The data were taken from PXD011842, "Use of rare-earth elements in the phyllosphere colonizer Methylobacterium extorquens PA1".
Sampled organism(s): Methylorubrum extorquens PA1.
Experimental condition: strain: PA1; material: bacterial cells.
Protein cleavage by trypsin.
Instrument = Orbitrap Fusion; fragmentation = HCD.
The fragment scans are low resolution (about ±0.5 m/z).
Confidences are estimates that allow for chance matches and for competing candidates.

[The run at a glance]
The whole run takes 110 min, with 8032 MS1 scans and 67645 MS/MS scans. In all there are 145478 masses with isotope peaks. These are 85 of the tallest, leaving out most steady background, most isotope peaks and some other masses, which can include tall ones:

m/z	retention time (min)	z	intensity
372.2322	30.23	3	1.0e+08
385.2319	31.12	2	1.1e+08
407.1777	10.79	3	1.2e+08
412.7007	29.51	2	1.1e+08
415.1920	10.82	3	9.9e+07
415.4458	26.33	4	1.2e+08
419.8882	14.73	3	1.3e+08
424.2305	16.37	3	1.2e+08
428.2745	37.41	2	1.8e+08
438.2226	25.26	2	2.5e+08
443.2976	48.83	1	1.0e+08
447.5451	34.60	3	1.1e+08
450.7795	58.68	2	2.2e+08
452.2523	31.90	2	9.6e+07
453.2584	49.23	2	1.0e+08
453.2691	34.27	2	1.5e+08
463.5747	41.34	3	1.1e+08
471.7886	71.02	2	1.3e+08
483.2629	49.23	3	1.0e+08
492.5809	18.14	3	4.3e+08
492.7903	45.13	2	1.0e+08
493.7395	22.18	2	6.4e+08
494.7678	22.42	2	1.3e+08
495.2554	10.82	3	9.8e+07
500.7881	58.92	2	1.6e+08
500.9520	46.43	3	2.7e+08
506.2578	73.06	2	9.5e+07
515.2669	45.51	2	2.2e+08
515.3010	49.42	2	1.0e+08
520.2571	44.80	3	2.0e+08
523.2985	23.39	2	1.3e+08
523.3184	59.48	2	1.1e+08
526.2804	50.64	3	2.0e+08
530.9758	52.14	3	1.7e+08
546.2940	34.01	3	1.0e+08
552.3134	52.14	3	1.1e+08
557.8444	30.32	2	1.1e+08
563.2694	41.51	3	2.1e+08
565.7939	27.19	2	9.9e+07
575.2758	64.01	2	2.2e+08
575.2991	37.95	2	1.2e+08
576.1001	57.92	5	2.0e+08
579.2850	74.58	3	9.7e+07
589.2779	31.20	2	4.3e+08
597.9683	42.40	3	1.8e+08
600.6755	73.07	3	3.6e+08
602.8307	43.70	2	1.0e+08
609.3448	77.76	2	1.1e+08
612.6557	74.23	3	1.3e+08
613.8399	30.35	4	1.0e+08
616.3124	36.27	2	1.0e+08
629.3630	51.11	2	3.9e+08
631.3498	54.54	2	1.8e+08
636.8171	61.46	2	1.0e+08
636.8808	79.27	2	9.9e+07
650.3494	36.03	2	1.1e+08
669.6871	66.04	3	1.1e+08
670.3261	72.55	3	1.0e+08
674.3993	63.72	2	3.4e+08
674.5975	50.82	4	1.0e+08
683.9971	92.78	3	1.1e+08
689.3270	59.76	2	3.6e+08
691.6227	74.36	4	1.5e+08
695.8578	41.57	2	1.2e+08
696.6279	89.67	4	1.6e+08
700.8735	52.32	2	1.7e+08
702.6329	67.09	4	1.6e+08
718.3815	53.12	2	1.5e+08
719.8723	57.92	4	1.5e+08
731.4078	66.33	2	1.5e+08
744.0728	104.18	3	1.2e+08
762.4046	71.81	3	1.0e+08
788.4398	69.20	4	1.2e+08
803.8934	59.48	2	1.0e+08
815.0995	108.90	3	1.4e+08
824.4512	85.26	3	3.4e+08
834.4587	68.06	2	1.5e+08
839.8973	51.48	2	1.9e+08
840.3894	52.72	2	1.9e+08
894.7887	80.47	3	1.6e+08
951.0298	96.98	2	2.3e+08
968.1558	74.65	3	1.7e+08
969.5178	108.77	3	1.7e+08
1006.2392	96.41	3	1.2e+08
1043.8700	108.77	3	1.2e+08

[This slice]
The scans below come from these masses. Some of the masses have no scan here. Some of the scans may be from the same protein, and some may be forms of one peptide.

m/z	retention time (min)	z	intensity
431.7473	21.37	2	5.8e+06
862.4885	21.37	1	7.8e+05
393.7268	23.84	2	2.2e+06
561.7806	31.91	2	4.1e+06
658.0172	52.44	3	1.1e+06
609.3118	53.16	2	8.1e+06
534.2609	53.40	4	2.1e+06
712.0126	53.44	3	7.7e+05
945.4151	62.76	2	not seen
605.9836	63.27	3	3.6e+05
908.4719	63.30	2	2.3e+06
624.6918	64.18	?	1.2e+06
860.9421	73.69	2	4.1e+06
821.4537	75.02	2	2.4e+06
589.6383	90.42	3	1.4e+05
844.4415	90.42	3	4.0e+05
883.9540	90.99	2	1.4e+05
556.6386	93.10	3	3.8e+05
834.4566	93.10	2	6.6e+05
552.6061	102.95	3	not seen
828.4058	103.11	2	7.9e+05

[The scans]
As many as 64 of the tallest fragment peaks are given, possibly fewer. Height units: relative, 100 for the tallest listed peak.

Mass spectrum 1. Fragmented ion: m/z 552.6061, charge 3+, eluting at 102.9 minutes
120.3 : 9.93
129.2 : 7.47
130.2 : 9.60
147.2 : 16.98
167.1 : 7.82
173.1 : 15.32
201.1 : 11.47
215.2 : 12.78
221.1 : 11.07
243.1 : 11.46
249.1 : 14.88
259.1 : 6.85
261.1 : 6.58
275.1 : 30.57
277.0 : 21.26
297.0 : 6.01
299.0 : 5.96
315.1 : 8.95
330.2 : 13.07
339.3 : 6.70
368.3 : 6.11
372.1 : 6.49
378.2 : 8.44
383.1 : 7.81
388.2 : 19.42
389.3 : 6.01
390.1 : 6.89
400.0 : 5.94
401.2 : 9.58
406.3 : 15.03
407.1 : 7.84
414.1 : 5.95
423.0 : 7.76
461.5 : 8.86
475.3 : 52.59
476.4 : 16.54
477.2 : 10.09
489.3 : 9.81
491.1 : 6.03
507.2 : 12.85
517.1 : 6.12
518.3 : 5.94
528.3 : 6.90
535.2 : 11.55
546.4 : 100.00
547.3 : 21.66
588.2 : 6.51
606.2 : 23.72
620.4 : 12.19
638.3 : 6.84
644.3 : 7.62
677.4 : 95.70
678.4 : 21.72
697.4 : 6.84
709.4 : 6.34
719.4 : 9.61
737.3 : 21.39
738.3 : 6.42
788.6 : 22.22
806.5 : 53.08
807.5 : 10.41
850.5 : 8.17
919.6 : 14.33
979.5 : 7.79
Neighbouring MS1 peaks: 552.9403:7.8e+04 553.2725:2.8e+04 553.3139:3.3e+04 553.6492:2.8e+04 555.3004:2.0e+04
Peak labels: 546.4 y6 | 677.4 y7 | 806.5 y8 | 475.3 y5 | 275.1 y3 | 606.2 b5 | 678.4 y7 iso1 | 547.3 y6 iso1 | 737.3 b6 | 388.2 y4 | 147.2 y1 | 476.4 y5 iso1 | 173.1 a2 | 919.6 y9 | 330.2 b3-H2O or y7-H2O 2+ | 201.1 b2 | 807.5 y8 iso1 | 120.3 F immonium | 719.4 b6-H2O or y13-H2O 2+ | 130.2 y1-NH3 | 850.5 b7 | 979.5 b8 | 528.3 y6-H2O | 339.3 y7 2+ | 738.3 b6 iso1 | 709.4 a6 | 389.3 y4 iso1
Putative peptide: VTFEEMLEMASLGAK
Estimated confidence: 0.99
Lower-ranked matches: none close

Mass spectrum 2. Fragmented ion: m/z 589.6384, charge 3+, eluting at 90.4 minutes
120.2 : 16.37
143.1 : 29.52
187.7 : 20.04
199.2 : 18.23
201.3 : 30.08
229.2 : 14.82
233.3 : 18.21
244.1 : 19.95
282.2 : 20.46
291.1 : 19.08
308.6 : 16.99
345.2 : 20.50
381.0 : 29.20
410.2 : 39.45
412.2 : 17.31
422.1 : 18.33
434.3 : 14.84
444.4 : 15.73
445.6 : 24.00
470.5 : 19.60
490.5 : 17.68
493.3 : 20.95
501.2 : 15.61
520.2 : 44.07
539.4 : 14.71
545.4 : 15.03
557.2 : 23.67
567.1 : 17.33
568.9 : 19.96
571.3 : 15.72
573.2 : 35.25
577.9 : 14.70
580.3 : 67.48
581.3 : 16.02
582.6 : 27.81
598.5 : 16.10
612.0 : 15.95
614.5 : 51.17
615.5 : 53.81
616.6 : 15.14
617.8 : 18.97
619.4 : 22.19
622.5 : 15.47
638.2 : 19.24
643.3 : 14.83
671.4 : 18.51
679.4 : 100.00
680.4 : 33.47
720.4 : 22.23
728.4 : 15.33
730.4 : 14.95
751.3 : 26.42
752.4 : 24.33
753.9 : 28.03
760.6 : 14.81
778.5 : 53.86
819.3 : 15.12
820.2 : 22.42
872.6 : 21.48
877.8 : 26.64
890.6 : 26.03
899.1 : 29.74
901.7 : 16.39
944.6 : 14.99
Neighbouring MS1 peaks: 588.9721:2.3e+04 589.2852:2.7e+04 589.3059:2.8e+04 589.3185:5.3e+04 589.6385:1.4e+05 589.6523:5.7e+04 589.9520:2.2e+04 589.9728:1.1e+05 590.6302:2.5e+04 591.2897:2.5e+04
Peak labels: 679.4 y7 | 580.3 y6 | 778.5 y8 | 680.4 y7 iso1 | 201.3 a2 | 890.6 b9 | 720.4 b7 | 493.3 y5 | 581.3 y6 iso1 | 229.2 b2
Putative peptide: EVAAGYEVAVVVSAMSGK
Estimated confidence: 0.99
Lower-ranked matches: none close

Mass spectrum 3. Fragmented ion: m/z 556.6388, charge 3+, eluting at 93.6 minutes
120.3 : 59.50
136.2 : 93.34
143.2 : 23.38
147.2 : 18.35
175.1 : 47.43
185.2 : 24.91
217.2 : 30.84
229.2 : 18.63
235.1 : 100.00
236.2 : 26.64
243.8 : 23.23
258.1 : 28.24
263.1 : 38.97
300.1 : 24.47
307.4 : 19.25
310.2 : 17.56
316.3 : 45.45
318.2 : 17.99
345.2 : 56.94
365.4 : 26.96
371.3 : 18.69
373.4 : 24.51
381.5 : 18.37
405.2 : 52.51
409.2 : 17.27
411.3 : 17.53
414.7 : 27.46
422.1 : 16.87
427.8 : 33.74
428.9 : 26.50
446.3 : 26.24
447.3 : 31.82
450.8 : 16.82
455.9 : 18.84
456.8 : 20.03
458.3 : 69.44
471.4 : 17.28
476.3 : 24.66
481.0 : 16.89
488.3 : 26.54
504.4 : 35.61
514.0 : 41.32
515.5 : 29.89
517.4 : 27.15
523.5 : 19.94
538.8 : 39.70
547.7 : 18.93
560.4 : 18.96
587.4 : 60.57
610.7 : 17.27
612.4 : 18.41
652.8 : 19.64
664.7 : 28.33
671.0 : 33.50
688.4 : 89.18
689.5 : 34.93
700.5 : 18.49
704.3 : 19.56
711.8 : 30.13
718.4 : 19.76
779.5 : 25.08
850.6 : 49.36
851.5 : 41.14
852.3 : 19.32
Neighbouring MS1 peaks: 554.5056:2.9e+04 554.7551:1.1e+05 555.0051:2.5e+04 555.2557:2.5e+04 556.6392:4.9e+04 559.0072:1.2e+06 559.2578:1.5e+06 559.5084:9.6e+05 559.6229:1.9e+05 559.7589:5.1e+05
Peak labels: 235.1 b2 | 136.2 Y immonium | 688.4 y6 | 458.3 y4 | 587.4 y5 | 345.2 y3 | 175.1 y1 | 689.5 y6 iso1 | 447.3 b4 | 560.4 b5 | 409.2 b8 2+
Putative peptide: FSVLIDAAYTELAVR
Estimated confidence: 0.99
Lower-ranked matches: none close

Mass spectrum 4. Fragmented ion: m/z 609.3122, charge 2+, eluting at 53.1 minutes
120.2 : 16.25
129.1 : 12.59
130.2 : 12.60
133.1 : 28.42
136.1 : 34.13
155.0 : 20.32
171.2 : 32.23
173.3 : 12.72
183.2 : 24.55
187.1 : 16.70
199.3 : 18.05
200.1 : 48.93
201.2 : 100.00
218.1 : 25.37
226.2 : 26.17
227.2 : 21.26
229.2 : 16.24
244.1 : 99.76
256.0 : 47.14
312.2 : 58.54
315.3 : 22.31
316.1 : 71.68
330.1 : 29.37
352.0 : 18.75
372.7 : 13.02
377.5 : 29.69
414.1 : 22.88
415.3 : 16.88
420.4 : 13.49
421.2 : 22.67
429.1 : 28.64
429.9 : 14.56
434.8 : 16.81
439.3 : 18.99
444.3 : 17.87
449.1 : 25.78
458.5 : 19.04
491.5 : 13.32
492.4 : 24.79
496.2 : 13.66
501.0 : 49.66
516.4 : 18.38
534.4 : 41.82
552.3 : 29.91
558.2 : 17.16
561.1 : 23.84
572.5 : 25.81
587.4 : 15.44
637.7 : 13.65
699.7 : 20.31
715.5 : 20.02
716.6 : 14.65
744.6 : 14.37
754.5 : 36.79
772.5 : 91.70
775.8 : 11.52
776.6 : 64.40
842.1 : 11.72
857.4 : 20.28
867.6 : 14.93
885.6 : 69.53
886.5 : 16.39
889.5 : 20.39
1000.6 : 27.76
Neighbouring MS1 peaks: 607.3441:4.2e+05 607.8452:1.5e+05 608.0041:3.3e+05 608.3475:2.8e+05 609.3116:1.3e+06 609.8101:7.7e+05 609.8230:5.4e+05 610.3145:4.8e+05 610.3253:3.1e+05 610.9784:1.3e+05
Peak labels: 772.5 b7 | 885.6 b8 | 501.0 b9 2+ | 200.1 y2-H2O | 534.4 b5-H2O | 754.5 b7-H2O | 136.1 Y immonium | 552.3 b5 | 1000.6 b9 | 218.1 y2 | 421.2 b4-H2O | 315.3 y3-H2O | 715.5 b6 | 439.3 b4 | 187.1 a2 | 886.5 b8 iso1 | 867.6 b8-H2O
Putative peptide: TLHSLYGLDQA
Estimated confidence: 0.99
Lower-ranked matches: none close

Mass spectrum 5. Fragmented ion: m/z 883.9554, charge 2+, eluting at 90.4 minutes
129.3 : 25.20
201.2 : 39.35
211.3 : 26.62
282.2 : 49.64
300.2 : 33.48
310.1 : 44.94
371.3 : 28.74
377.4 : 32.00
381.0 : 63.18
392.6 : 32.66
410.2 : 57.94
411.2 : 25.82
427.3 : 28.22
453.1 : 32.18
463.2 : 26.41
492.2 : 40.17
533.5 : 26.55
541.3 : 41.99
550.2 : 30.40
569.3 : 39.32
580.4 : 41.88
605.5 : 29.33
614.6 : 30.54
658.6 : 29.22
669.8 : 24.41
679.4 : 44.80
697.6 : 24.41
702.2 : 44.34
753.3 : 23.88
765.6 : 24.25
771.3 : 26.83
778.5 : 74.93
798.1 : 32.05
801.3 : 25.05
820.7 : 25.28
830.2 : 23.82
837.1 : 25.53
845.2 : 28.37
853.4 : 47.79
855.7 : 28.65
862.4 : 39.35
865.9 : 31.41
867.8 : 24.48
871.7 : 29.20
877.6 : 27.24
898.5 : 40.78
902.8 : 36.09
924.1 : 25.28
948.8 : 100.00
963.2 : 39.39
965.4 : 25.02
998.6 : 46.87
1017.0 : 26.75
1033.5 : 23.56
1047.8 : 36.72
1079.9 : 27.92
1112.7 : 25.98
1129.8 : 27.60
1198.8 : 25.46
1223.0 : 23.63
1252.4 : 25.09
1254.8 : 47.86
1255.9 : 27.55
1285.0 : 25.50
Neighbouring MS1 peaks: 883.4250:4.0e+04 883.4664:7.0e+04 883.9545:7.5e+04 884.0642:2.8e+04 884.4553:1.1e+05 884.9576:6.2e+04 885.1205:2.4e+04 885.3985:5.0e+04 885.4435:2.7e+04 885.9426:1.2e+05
The same neutral mass as scan 2, at another charge and at about the same time. Shared peaks include scan 2's y6, y7 and y8.
Peak labels: 948.8 y10 | 778.5 y8 | 282.2 b3-H2O | 679.4 y7 | 580.4 y6 | 201.2 a2 | 1047.8 y11 | 300.2 b3 | 371.3 b4 | 877.6 y9 | 211.3 b2-H2O
Putative peptide: EVAAGYEVAVVVSAMSGK
Estimated confidence: 0.90
Lower-ranked matches: none close

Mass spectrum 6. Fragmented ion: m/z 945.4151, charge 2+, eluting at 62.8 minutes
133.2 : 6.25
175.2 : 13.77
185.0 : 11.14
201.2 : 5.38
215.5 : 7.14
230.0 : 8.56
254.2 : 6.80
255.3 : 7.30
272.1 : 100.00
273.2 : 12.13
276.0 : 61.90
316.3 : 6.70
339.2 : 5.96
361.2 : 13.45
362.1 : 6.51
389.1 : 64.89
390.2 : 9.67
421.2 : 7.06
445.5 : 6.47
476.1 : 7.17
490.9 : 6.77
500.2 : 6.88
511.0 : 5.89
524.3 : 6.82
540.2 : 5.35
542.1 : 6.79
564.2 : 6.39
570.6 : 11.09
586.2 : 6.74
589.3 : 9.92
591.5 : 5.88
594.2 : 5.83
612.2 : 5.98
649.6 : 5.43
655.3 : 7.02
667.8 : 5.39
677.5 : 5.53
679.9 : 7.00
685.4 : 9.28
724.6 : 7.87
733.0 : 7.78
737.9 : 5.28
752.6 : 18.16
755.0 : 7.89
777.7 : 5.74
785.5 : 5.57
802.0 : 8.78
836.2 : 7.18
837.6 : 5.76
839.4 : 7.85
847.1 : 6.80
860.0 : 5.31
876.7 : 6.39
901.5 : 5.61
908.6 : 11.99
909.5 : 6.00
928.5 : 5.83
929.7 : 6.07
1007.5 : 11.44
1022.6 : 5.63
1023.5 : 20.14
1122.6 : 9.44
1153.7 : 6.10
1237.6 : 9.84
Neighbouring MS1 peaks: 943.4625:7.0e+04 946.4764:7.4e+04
Peak labels: 272.1 y2 | 389.1 b3 | 276.0 b2 | 1023.5 y9 | 752.6 y6 | 175.2 y1 | 361.2 a3 | 908.6 y8 | 589.3 y5 | 1237.6 y11 | 390.2 b3 iso1 | 1122.6 y10 | 839.4 a7 | 524.3 a4 | 254.2 y2-H2O | 133.2 a1 | 909.5 y8 iso1
Putative peptide: C[Carbamidomethyl]DIYTDVDGVYTTDPR
Estimated confidence: 0.99
Lower-ranked matches: none close

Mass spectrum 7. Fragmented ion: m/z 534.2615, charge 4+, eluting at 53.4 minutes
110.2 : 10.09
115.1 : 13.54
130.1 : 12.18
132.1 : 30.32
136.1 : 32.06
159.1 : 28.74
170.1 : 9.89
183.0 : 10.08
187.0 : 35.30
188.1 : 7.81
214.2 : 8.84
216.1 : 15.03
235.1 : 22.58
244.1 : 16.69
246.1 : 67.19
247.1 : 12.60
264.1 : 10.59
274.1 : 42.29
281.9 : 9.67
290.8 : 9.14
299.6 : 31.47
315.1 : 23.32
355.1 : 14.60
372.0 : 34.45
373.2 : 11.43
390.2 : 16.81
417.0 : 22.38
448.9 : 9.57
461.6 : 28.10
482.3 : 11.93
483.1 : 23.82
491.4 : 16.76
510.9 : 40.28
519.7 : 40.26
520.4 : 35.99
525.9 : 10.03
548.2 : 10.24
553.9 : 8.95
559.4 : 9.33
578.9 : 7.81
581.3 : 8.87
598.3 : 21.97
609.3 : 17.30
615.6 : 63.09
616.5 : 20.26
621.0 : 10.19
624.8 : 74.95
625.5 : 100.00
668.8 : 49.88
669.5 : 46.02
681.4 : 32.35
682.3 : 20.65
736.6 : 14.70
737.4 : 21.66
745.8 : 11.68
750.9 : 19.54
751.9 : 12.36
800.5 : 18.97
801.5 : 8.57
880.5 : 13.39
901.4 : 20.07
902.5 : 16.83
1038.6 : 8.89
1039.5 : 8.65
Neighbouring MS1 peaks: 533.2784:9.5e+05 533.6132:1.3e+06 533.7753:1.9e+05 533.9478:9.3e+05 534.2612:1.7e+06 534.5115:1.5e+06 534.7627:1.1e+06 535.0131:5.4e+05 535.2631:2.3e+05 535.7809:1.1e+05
Peak labels: 624.8 y12 2+ | 246.1 y2 or a2 | 274.1 b2 | 519.7 y10 2+ | 681.4 y13 2+ | 299.6 y6 2+ | 159.1 W immonium | 315.1 y3-H2O | 417.0 y12 3+ | 598.3 y6 | 901.4 y9 or b16 2+ | 800.5 y8 | 390.2 y4 | 745.8 y14 2+ | 264.1 y5 2+ | 110.2 H immonium | 559.4 y15 3+ | 1038.6 y10 | 581.3 y6-NH3 | 801.5 y8 iso1
Putative peptide: SWQGWQIPIHTSDAHGSAR
Estimated confidence: 0.99
Lower-ranked matches: none close

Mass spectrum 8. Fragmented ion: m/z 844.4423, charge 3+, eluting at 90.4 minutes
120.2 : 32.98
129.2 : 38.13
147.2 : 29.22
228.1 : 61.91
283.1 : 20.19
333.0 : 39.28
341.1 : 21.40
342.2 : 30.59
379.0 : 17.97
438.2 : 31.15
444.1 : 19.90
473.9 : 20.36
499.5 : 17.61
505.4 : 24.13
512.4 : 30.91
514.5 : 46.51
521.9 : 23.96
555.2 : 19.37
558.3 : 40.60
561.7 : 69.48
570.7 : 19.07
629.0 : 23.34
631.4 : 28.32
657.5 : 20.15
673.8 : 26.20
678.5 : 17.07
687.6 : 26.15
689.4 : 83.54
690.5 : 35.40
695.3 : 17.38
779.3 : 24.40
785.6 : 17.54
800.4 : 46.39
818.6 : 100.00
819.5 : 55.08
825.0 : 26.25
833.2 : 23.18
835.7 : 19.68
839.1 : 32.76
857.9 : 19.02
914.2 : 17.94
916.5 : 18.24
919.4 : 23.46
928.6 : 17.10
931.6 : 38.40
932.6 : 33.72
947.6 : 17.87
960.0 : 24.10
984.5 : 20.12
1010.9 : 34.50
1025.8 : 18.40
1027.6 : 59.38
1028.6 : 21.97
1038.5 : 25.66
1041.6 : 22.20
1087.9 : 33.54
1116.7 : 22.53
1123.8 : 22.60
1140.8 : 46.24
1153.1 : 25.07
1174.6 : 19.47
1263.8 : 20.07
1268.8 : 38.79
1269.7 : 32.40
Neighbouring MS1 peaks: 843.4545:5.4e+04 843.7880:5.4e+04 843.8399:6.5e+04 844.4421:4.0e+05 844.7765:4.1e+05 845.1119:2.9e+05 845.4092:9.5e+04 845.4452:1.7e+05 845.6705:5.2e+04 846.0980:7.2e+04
Peak labels: 818.6 y8 | 689.4 y7 | 228.1 b2 | 1027.6 b9 | 819.5 y8 iso1 | 514.5 b9 2+ | 1268.8 b11 | 931.6 y9 | 129.2 y1-H2O | 690.5 y7 iso1 | 120.2 F immonium | 1269.7 b11 iso1 | 147.2 y1 | 687.6 y13-H2O 2+ | 1038.5 y19 2+ | 1116.7 y11 | 1041.6 y10-H2O | 1028.6 b9 iso1 | 1263.8 y12 | 857.9 b15 2+
Putative peptide: [Carbamyl]-AILDAQRDTIQFGQIEGATDVVK
Estimated confidence: 0.70
Lower-ranked matches: none close

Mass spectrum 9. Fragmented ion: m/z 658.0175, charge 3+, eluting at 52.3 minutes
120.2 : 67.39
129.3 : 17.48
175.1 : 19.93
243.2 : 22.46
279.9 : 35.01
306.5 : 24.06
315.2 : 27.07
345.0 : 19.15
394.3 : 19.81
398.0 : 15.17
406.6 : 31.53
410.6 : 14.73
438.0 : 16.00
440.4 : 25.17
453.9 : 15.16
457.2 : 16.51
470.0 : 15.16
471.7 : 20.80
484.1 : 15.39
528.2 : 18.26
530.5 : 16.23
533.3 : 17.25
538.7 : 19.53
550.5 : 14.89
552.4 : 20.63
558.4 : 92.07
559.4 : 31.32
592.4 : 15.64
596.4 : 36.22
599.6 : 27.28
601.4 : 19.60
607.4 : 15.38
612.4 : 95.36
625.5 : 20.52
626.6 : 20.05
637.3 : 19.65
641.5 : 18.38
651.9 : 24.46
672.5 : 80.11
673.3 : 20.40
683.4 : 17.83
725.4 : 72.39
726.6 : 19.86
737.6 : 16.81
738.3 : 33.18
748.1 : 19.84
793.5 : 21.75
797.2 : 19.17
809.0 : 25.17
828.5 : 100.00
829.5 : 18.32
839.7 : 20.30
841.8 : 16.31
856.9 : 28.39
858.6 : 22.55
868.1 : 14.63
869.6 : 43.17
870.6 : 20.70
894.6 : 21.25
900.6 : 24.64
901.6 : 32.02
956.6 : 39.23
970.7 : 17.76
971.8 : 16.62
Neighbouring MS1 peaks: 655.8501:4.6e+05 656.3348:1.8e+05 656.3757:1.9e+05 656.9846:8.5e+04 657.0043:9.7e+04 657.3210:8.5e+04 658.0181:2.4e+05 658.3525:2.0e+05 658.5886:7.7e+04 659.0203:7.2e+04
Peak labels: 828.5 y8 | 612.4 b6 | 558.4 y5 | 672.5 y6 | 725.4 b7 | 120.2 F immonium | 869.6 b9 | 956.6 y9 | 279.9 y5 2+ | 406.6 b8 2+ | 559.4 y5 iso1 | 315.2 a3 or y3-H2O | 870.6 b9 iso1 | 552.4 y10 2+ | 673.3 y6 iso1 | 175.1 y1 | 726.6 b7 iso1 | 601.4 b12 2+ | 829.5 y8 iso1 | 592.4 b12-H2O 2+
Putative peptide: RGEVAVISGFQGVNPQTGR
Estimated confidence: 0.99
Lower-ranked matches: none close

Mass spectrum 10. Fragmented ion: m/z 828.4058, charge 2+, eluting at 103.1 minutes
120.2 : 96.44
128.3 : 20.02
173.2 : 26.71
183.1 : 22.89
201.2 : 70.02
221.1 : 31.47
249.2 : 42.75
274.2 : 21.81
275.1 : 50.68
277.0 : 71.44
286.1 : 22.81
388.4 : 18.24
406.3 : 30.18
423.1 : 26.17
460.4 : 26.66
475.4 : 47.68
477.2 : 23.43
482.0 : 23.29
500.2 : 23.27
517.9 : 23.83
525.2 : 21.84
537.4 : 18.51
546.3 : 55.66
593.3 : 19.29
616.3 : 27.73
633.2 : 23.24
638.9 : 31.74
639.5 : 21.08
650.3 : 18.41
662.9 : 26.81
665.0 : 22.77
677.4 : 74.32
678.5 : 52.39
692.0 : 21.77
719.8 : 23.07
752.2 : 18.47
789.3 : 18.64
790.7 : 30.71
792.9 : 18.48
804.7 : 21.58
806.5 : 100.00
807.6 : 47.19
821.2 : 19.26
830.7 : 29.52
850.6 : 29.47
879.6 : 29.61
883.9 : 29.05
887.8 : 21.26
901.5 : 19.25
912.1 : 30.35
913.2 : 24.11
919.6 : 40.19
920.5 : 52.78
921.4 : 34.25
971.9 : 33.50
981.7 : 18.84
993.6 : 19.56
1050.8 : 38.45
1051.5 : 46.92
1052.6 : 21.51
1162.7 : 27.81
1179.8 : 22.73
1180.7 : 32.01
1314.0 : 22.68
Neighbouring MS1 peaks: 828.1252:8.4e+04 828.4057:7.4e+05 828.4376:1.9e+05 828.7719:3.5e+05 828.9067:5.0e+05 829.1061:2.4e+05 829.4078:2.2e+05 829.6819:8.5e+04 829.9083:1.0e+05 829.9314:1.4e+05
Same neutral mass as scan 1, in a different charge state and at about the same time. The peaks in common include that scan's b7, y3, y4, y5, y6, y7, y8 and y9.
Peak labels: 806.5 y8 | 120.2 F immonium | 677.4 y7 | 201.2 b2 | 546.3 y6 | 275.1 y3 | 475.4 y5 | 807.6 y8 iso1 | 919.6 y9 | 1050.8 y10 | 850.6 b7 | 1162.7 y11-NH3 | 173.2 a2 | 460.4 y9 2+ | 477.2 b4 | 183.1 b2-H2O | 1179.8 y11 | 901.5 y9-H2O | 388.4 y4
Putative peptide: VTFEEMLEMASLGAK
Estimated confidence: 0.99
Lower-ranked matches: none close

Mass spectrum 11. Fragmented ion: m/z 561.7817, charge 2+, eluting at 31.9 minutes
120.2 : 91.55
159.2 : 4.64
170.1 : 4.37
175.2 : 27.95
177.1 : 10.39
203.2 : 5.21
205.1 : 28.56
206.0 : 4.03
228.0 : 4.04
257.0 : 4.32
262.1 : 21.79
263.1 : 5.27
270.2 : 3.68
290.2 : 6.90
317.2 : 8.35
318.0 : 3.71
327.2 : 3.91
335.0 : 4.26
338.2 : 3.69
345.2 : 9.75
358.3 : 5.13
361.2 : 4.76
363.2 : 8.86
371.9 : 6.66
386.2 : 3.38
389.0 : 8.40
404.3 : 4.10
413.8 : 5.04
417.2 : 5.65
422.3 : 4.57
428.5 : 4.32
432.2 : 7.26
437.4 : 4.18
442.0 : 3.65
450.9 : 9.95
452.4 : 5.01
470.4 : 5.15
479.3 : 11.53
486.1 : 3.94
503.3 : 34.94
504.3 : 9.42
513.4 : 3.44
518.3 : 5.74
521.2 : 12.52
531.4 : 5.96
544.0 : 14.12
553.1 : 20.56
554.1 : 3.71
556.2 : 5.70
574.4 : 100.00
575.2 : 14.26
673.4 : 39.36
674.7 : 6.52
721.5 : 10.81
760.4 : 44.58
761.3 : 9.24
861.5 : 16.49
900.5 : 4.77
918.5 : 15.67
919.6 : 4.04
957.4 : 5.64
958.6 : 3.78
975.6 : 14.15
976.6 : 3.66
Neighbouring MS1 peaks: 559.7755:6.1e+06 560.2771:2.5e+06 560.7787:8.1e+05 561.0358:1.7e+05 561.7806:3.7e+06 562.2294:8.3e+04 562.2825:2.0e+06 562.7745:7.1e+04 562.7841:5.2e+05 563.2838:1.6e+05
Peak labels: 574.4 y5 | 760.4 y7 | 673.4 y6 | 503.3 y4 | 205.1 b2 | 175.2 y1 | 262.1 b3 | 553.1 precursor-H2O 2+ | 861.5 y8 | 918.5 y9 | 575.2 y5 iso1 | 975.6 y10 | 479.3 y10-H2O 2+ | 177.1 a2 | 450.9 y9-H2O 2+ | 345.2 b4-H2O | 504.3 y4 iso1 | 761.3 y7 iso1 | 363.2 b4 | 432.2 b5-H2O | 290.2 y2 | 531.4 b6-H2O | 957.4 y10-H2O | 900.5 y9-H2O | 919.6 y9 iso1 | 958.6 y10-H2O iso1 | 976.6 y10 iso1
Putative peptide: FGGTSVANVDR
Estimated confidence: 0.99
Lower-ranked matches: none close

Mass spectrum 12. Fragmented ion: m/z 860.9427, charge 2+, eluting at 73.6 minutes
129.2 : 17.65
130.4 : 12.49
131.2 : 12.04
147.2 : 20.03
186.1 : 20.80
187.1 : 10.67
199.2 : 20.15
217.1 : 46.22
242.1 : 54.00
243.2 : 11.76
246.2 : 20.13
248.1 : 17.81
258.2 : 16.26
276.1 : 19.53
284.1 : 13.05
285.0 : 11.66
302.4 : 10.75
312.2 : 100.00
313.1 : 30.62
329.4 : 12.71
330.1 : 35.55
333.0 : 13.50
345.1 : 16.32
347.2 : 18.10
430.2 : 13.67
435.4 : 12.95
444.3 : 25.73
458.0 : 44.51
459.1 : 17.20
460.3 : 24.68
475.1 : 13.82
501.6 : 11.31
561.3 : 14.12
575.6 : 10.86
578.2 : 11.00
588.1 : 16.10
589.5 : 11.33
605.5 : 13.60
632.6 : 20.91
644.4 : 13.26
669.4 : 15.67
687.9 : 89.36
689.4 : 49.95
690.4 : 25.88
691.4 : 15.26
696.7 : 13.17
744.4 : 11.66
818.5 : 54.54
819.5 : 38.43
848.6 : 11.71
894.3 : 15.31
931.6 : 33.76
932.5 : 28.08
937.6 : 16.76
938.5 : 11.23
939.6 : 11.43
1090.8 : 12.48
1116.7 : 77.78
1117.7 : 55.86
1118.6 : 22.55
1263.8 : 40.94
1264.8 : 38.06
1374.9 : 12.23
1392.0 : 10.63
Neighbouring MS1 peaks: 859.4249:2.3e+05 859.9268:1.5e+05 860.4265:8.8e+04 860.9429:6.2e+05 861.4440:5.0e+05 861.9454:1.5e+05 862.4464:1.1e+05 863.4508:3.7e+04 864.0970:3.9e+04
Peak labels: 312.2 b3-H2O | 1116.7 y11 | 1117.7 y11 iso1 | 818.5 y8 | 689.4 y7 | 217.1 b2 | 1263.8 y12 | 1264.8 y12 iso1 | 330.1 b3 | 931.6 y9 | 690.4 y7 iso1 | 460.3 y4 | 246.2 y2 | 147.2 y1 | 129.2 y1-H2O | 561.3 y5 | 430.2 a4 | 605.5 b5 | 696.7 y13 2+
Putative peptide: DTIQFGQIEGATDVVK
Estimated confidence: 0.99
Lower-ranked matches: none close

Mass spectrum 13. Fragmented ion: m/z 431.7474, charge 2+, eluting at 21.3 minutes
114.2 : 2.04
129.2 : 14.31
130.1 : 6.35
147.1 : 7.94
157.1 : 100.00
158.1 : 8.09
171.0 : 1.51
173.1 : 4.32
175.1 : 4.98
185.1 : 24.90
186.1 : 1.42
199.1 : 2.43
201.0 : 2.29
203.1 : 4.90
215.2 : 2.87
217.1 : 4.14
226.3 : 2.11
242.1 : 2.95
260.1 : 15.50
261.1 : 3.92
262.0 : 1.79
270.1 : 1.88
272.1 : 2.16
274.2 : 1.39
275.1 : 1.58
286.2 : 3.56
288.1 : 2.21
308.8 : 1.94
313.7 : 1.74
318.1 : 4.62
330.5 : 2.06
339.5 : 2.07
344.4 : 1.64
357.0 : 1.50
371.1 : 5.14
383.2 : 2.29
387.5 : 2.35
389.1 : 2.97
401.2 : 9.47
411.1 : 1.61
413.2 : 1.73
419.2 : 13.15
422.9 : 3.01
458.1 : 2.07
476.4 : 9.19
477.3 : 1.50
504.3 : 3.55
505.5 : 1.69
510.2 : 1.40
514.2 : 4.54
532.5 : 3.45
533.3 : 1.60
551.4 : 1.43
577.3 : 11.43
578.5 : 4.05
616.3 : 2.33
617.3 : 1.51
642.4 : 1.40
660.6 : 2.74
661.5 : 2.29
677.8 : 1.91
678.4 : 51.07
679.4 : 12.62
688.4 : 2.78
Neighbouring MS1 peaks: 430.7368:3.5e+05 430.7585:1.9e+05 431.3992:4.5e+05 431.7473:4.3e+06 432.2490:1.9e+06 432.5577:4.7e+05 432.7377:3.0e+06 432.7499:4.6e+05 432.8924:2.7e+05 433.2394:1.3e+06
Peak labels: 157.1 a2 | 678.4 y6 | 185.1 b2 | 260.1 y2 | 129.2 y1-H2O | 679.4 y6 iso1 | 577.3 y5 | 476.4 y4 | 147.1 y1 | 286.2 b3 | 688.4 a7 | 477.3 y4 iso1
Putative peptide: AITTSEIK
Estimated confidence: 0.99
Lower-ranked matches: none close

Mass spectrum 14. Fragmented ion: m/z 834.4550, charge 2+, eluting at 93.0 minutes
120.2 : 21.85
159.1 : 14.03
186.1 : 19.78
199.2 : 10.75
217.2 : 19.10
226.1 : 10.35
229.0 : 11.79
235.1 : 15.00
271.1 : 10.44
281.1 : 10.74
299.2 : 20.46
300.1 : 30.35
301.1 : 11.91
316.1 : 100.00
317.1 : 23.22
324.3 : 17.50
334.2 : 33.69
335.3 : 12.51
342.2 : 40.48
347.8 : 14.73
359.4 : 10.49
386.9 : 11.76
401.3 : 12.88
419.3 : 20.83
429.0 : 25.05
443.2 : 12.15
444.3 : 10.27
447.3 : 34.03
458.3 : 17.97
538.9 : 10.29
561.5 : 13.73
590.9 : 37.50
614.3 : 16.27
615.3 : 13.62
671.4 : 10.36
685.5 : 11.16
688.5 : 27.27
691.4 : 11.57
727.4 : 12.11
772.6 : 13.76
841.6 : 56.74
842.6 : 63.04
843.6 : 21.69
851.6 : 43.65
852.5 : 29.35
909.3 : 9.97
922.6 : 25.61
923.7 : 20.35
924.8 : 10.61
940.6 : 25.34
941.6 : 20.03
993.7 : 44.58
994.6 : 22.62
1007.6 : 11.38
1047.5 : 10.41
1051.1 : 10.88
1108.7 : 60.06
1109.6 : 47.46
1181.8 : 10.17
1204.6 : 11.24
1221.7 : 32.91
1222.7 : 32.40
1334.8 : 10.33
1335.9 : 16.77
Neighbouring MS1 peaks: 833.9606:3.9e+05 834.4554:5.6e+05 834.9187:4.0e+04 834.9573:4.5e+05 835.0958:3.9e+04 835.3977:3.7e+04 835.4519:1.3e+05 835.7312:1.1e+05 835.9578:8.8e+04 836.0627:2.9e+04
The same neutral mass as scan 3, in a different charge state. Shared peaks include scan 3's b2, b4, y4 and y6.
Peak labels: 1108.7 y10 | 1109.6 y10 iso1 | 993.7 y9 | 851.6 y7 | 447.3 b4 | 334.2 b3 | 1221.7 y11 | 852.5 y7 iso1 | 688.5 y6 | 922.6 y8 | 994.6 y9 iso1 | 419.3 a4 | 217.2 b2-H2O | 458.3 y4 | 235.1 b2 | 671.4 y6-NH3 | 1334.8 y12
Putative peptide: FSVLIDAAYTELAVR
Estimated confidence: 0.99
Lower-ranked matches: none close

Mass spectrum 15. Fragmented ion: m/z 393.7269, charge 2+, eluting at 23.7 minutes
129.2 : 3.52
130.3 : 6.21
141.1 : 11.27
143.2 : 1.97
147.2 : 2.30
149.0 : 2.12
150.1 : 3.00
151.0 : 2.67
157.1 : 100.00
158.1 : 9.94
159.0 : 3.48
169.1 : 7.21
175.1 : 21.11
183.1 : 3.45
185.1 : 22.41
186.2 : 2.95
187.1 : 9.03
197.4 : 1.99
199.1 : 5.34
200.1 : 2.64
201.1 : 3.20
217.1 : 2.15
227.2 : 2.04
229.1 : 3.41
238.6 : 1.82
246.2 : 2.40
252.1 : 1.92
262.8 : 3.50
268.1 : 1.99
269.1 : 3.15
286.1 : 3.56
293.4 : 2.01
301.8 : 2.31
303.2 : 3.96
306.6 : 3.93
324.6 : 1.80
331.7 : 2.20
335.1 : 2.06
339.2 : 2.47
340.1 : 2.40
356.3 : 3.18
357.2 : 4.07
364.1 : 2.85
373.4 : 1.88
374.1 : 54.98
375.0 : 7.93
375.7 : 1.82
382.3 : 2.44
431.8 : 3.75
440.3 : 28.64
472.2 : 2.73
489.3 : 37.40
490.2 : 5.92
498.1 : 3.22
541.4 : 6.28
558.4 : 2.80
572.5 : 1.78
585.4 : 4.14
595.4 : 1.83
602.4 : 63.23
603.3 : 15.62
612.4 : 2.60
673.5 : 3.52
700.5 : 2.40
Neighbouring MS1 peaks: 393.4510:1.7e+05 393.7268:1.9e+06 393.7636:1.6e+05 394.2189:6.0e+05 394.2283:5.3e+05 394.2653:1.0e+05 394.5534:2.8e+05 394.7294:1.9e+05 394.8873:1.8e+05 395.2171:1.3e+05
Peak labels: 157.1 a2 or y1-H2O | 602.4 y5 | 374.1 y3 | 489.3 y4 | 185.1 b2 | 175.1 y1 | 603.3 y5 iso1 | 375.0 y3 iso1 | 490.2 y4 iso1 | 357.2 y3-NH3 | 303.2 y2 | 612.4 b6 | 595.4 b6-NH3
Putative peptide: AILDAQR
Estimated confidence: 0.85
Lower-ranked matches: none close

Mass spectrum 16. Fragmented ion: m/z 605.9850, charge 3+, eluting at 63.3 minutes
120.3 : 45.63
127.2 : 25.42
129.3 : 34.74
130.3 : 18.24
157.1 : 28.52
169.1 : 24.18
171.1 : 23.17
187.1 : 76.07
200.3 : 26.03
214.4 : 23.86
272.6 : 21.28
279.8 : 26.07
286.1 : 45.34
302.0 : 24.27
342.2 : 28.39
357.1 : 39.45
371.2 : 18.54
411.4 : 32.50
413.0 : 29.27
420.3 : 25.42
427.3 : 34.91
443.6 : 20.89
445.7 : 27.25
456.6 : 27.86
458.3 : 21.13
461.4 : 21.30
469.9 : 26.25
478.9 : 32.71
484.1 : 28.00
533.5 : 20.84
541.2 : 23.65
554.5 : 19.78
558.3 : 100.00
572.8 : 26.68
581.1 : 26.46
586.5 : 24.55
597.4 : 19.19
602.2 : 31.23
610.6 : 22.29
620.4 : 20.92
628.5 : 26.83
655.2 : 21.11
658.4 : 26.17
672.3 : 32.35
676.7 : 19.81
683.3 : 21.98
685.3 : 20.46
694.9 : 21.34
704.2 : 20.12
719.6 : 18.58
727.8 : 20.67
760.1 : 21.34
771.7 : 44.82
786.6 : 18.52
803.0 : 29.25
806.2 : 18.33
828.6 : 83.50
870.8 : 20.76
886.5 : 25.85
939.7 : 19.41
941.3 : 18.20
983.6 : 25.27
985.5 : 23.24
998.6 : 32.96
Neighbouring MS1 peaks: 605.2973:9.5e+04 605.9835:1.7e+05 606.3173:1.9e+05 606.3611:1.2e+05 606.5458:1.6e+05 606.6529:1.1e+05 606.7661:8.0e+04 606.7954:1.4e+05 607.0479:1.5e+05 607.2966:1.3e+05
Relative to scan 9, this peptide measures about 156.10 Da lighter. Recurring here: scan 9's y5, y5 2+, y6 and y8.
Peak labels: 558.3 y5 | 828.6 y8 | 187.1 b2 | 120.3 F immonium | 286.1 b3 | 357.1 b4 | 478.9 y9 2+ | 672.3 y6 | 157.1 y1-H2O | 581.1 y11 2+ | 279.8 y5 2+ | 169.1 b2-H2O | 461.4 y4
Putative peptide: GEVAVISGFQGVNPQTGR
Estimated confidence: 0.99
Lower-ranked matches: none close

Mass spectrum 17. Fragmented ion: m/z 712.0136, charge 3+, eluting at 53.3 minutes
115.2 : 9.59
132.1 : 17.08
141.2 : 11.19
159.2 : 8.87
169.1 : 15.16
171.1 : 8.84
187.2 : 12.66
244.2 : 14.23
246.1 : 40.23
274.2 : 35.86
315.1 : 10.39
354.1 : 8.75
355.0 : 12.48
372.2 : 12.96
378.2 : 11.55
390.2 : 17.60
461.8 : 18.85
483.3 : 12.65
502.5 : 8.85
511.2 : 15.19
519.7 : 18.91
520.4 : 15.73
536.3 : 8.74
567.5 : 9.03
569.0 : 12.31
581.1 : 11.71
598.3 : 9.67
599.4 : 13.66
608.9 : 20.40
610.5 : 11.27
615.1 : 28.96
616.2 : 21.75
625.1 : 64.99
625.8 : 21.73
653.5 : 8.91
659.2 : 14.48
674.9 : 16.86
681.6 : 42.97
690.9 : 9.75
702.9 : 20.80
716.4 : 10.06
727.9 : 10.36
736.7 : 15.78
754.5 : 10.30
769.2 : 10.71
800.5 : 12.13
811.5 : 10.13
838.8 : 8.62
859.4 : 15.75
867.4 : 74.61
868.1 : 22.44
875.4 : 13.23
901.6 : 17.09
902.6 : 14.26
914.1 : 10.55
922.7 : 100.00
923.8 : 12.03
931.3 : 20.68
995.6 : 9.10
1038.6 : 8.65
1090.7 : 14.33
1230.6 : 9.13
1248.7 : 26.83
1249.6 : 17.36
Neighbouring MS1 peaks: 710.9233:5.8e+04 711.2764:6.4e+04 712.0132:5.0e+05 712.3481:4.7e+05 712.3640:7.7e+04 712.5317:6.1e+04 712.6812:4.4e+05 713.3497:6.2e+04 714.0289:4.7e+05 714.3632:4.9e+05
The same neutral mass as scan 7, in a different charge state and at about the same time. The peaks in common include that scan's b2, y4, y6, y8, y10, y10 2+, y12 2+ and y13 2+.
Peak labels: 867.4 y16 2+ | 625.1 y12 2+ | 681.6 y13 2+ | 246.1 y2 or a2 | 274.2 b2 | 1248.7 y12 | 931.3 y17 2+ | 519.7 y10 2+ | 390.2 y4 | 1249.6 y12 iso1 | 901.6 b16 2+ or y9 | 372.2 y4-H2O | 800.5 y8 | 769.2 b13 2+ | 598.3 y6 | 159.2 W immonium | 1038.6 y10 | 838.8 y15 2+
Putative peptide: SWQGWQIPIHTSDAHGSAR
Estimated confidence: 0.99
Lower-ranked matches: none close

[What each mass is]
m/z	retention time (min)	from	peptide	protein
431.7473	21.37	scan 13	AITTSEIK	ask
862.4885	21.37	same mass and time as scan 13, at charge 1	AITTSEIK	ask
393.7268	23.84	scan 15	AILDAQR	ask
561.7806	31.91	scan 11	FGGTSVANVDR	ask
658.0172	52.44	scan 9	RGEVAVISGFQGVNPQTGR	ask
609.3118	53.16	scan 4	TLHSLYGLDQA	ask
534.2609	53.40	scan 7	SWQGWQIPIHTSDAHGSAR	ask
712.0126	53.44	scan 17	SWQGWQIPIHTSDAHGSAR	ask
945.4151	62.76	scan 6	C[Carbamidomethyl]DIYTDVDGVYTTDPR	ask
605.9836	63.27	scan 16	GEVAVISGFQGVNPQTGR	ask
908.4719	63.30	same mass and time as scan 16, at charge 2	GEVAVISGFQGVNPQTGR	ask
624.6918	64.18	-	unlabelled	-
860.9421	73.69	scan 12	DTIQFGQIEGATDVVK	ask
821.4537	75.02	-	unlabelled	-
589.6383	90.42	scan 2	EVAAGYEVAVVVSAMSGK	ask
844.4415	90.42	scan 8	[Carbamyl]-AILDAQRDTIQFGQIEGATDVVK (uncertain)	ask, if the peptide is right
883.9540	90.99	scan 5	EVAAGYEVAVVVSAMSGK	ask
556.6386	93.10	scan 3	FSVLIDAAYTELAVR	ask
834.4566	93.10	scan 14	FSVLIDAAYTELAVR	ask
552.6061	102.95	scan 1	VTFEEMLEMASLGAK	ask
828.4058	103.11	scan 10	VTFEEMLEMASLGAK	ask

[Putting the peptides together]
- Scans 1, 2, 3, 4, 5, 6, 7, 9, 10, 11, 12, 13, 14, 15, 16 and 17: 12 peptides of Aspartokinase (ask, A0A2N9AWV4, Methylorubrum extorquens). These scans cover residues 8-18, 29-46, 94-112, 127-145, 170-185, 196-210, 325-347 and 378-411 of its 411 residues. Scan 8 may belong here too.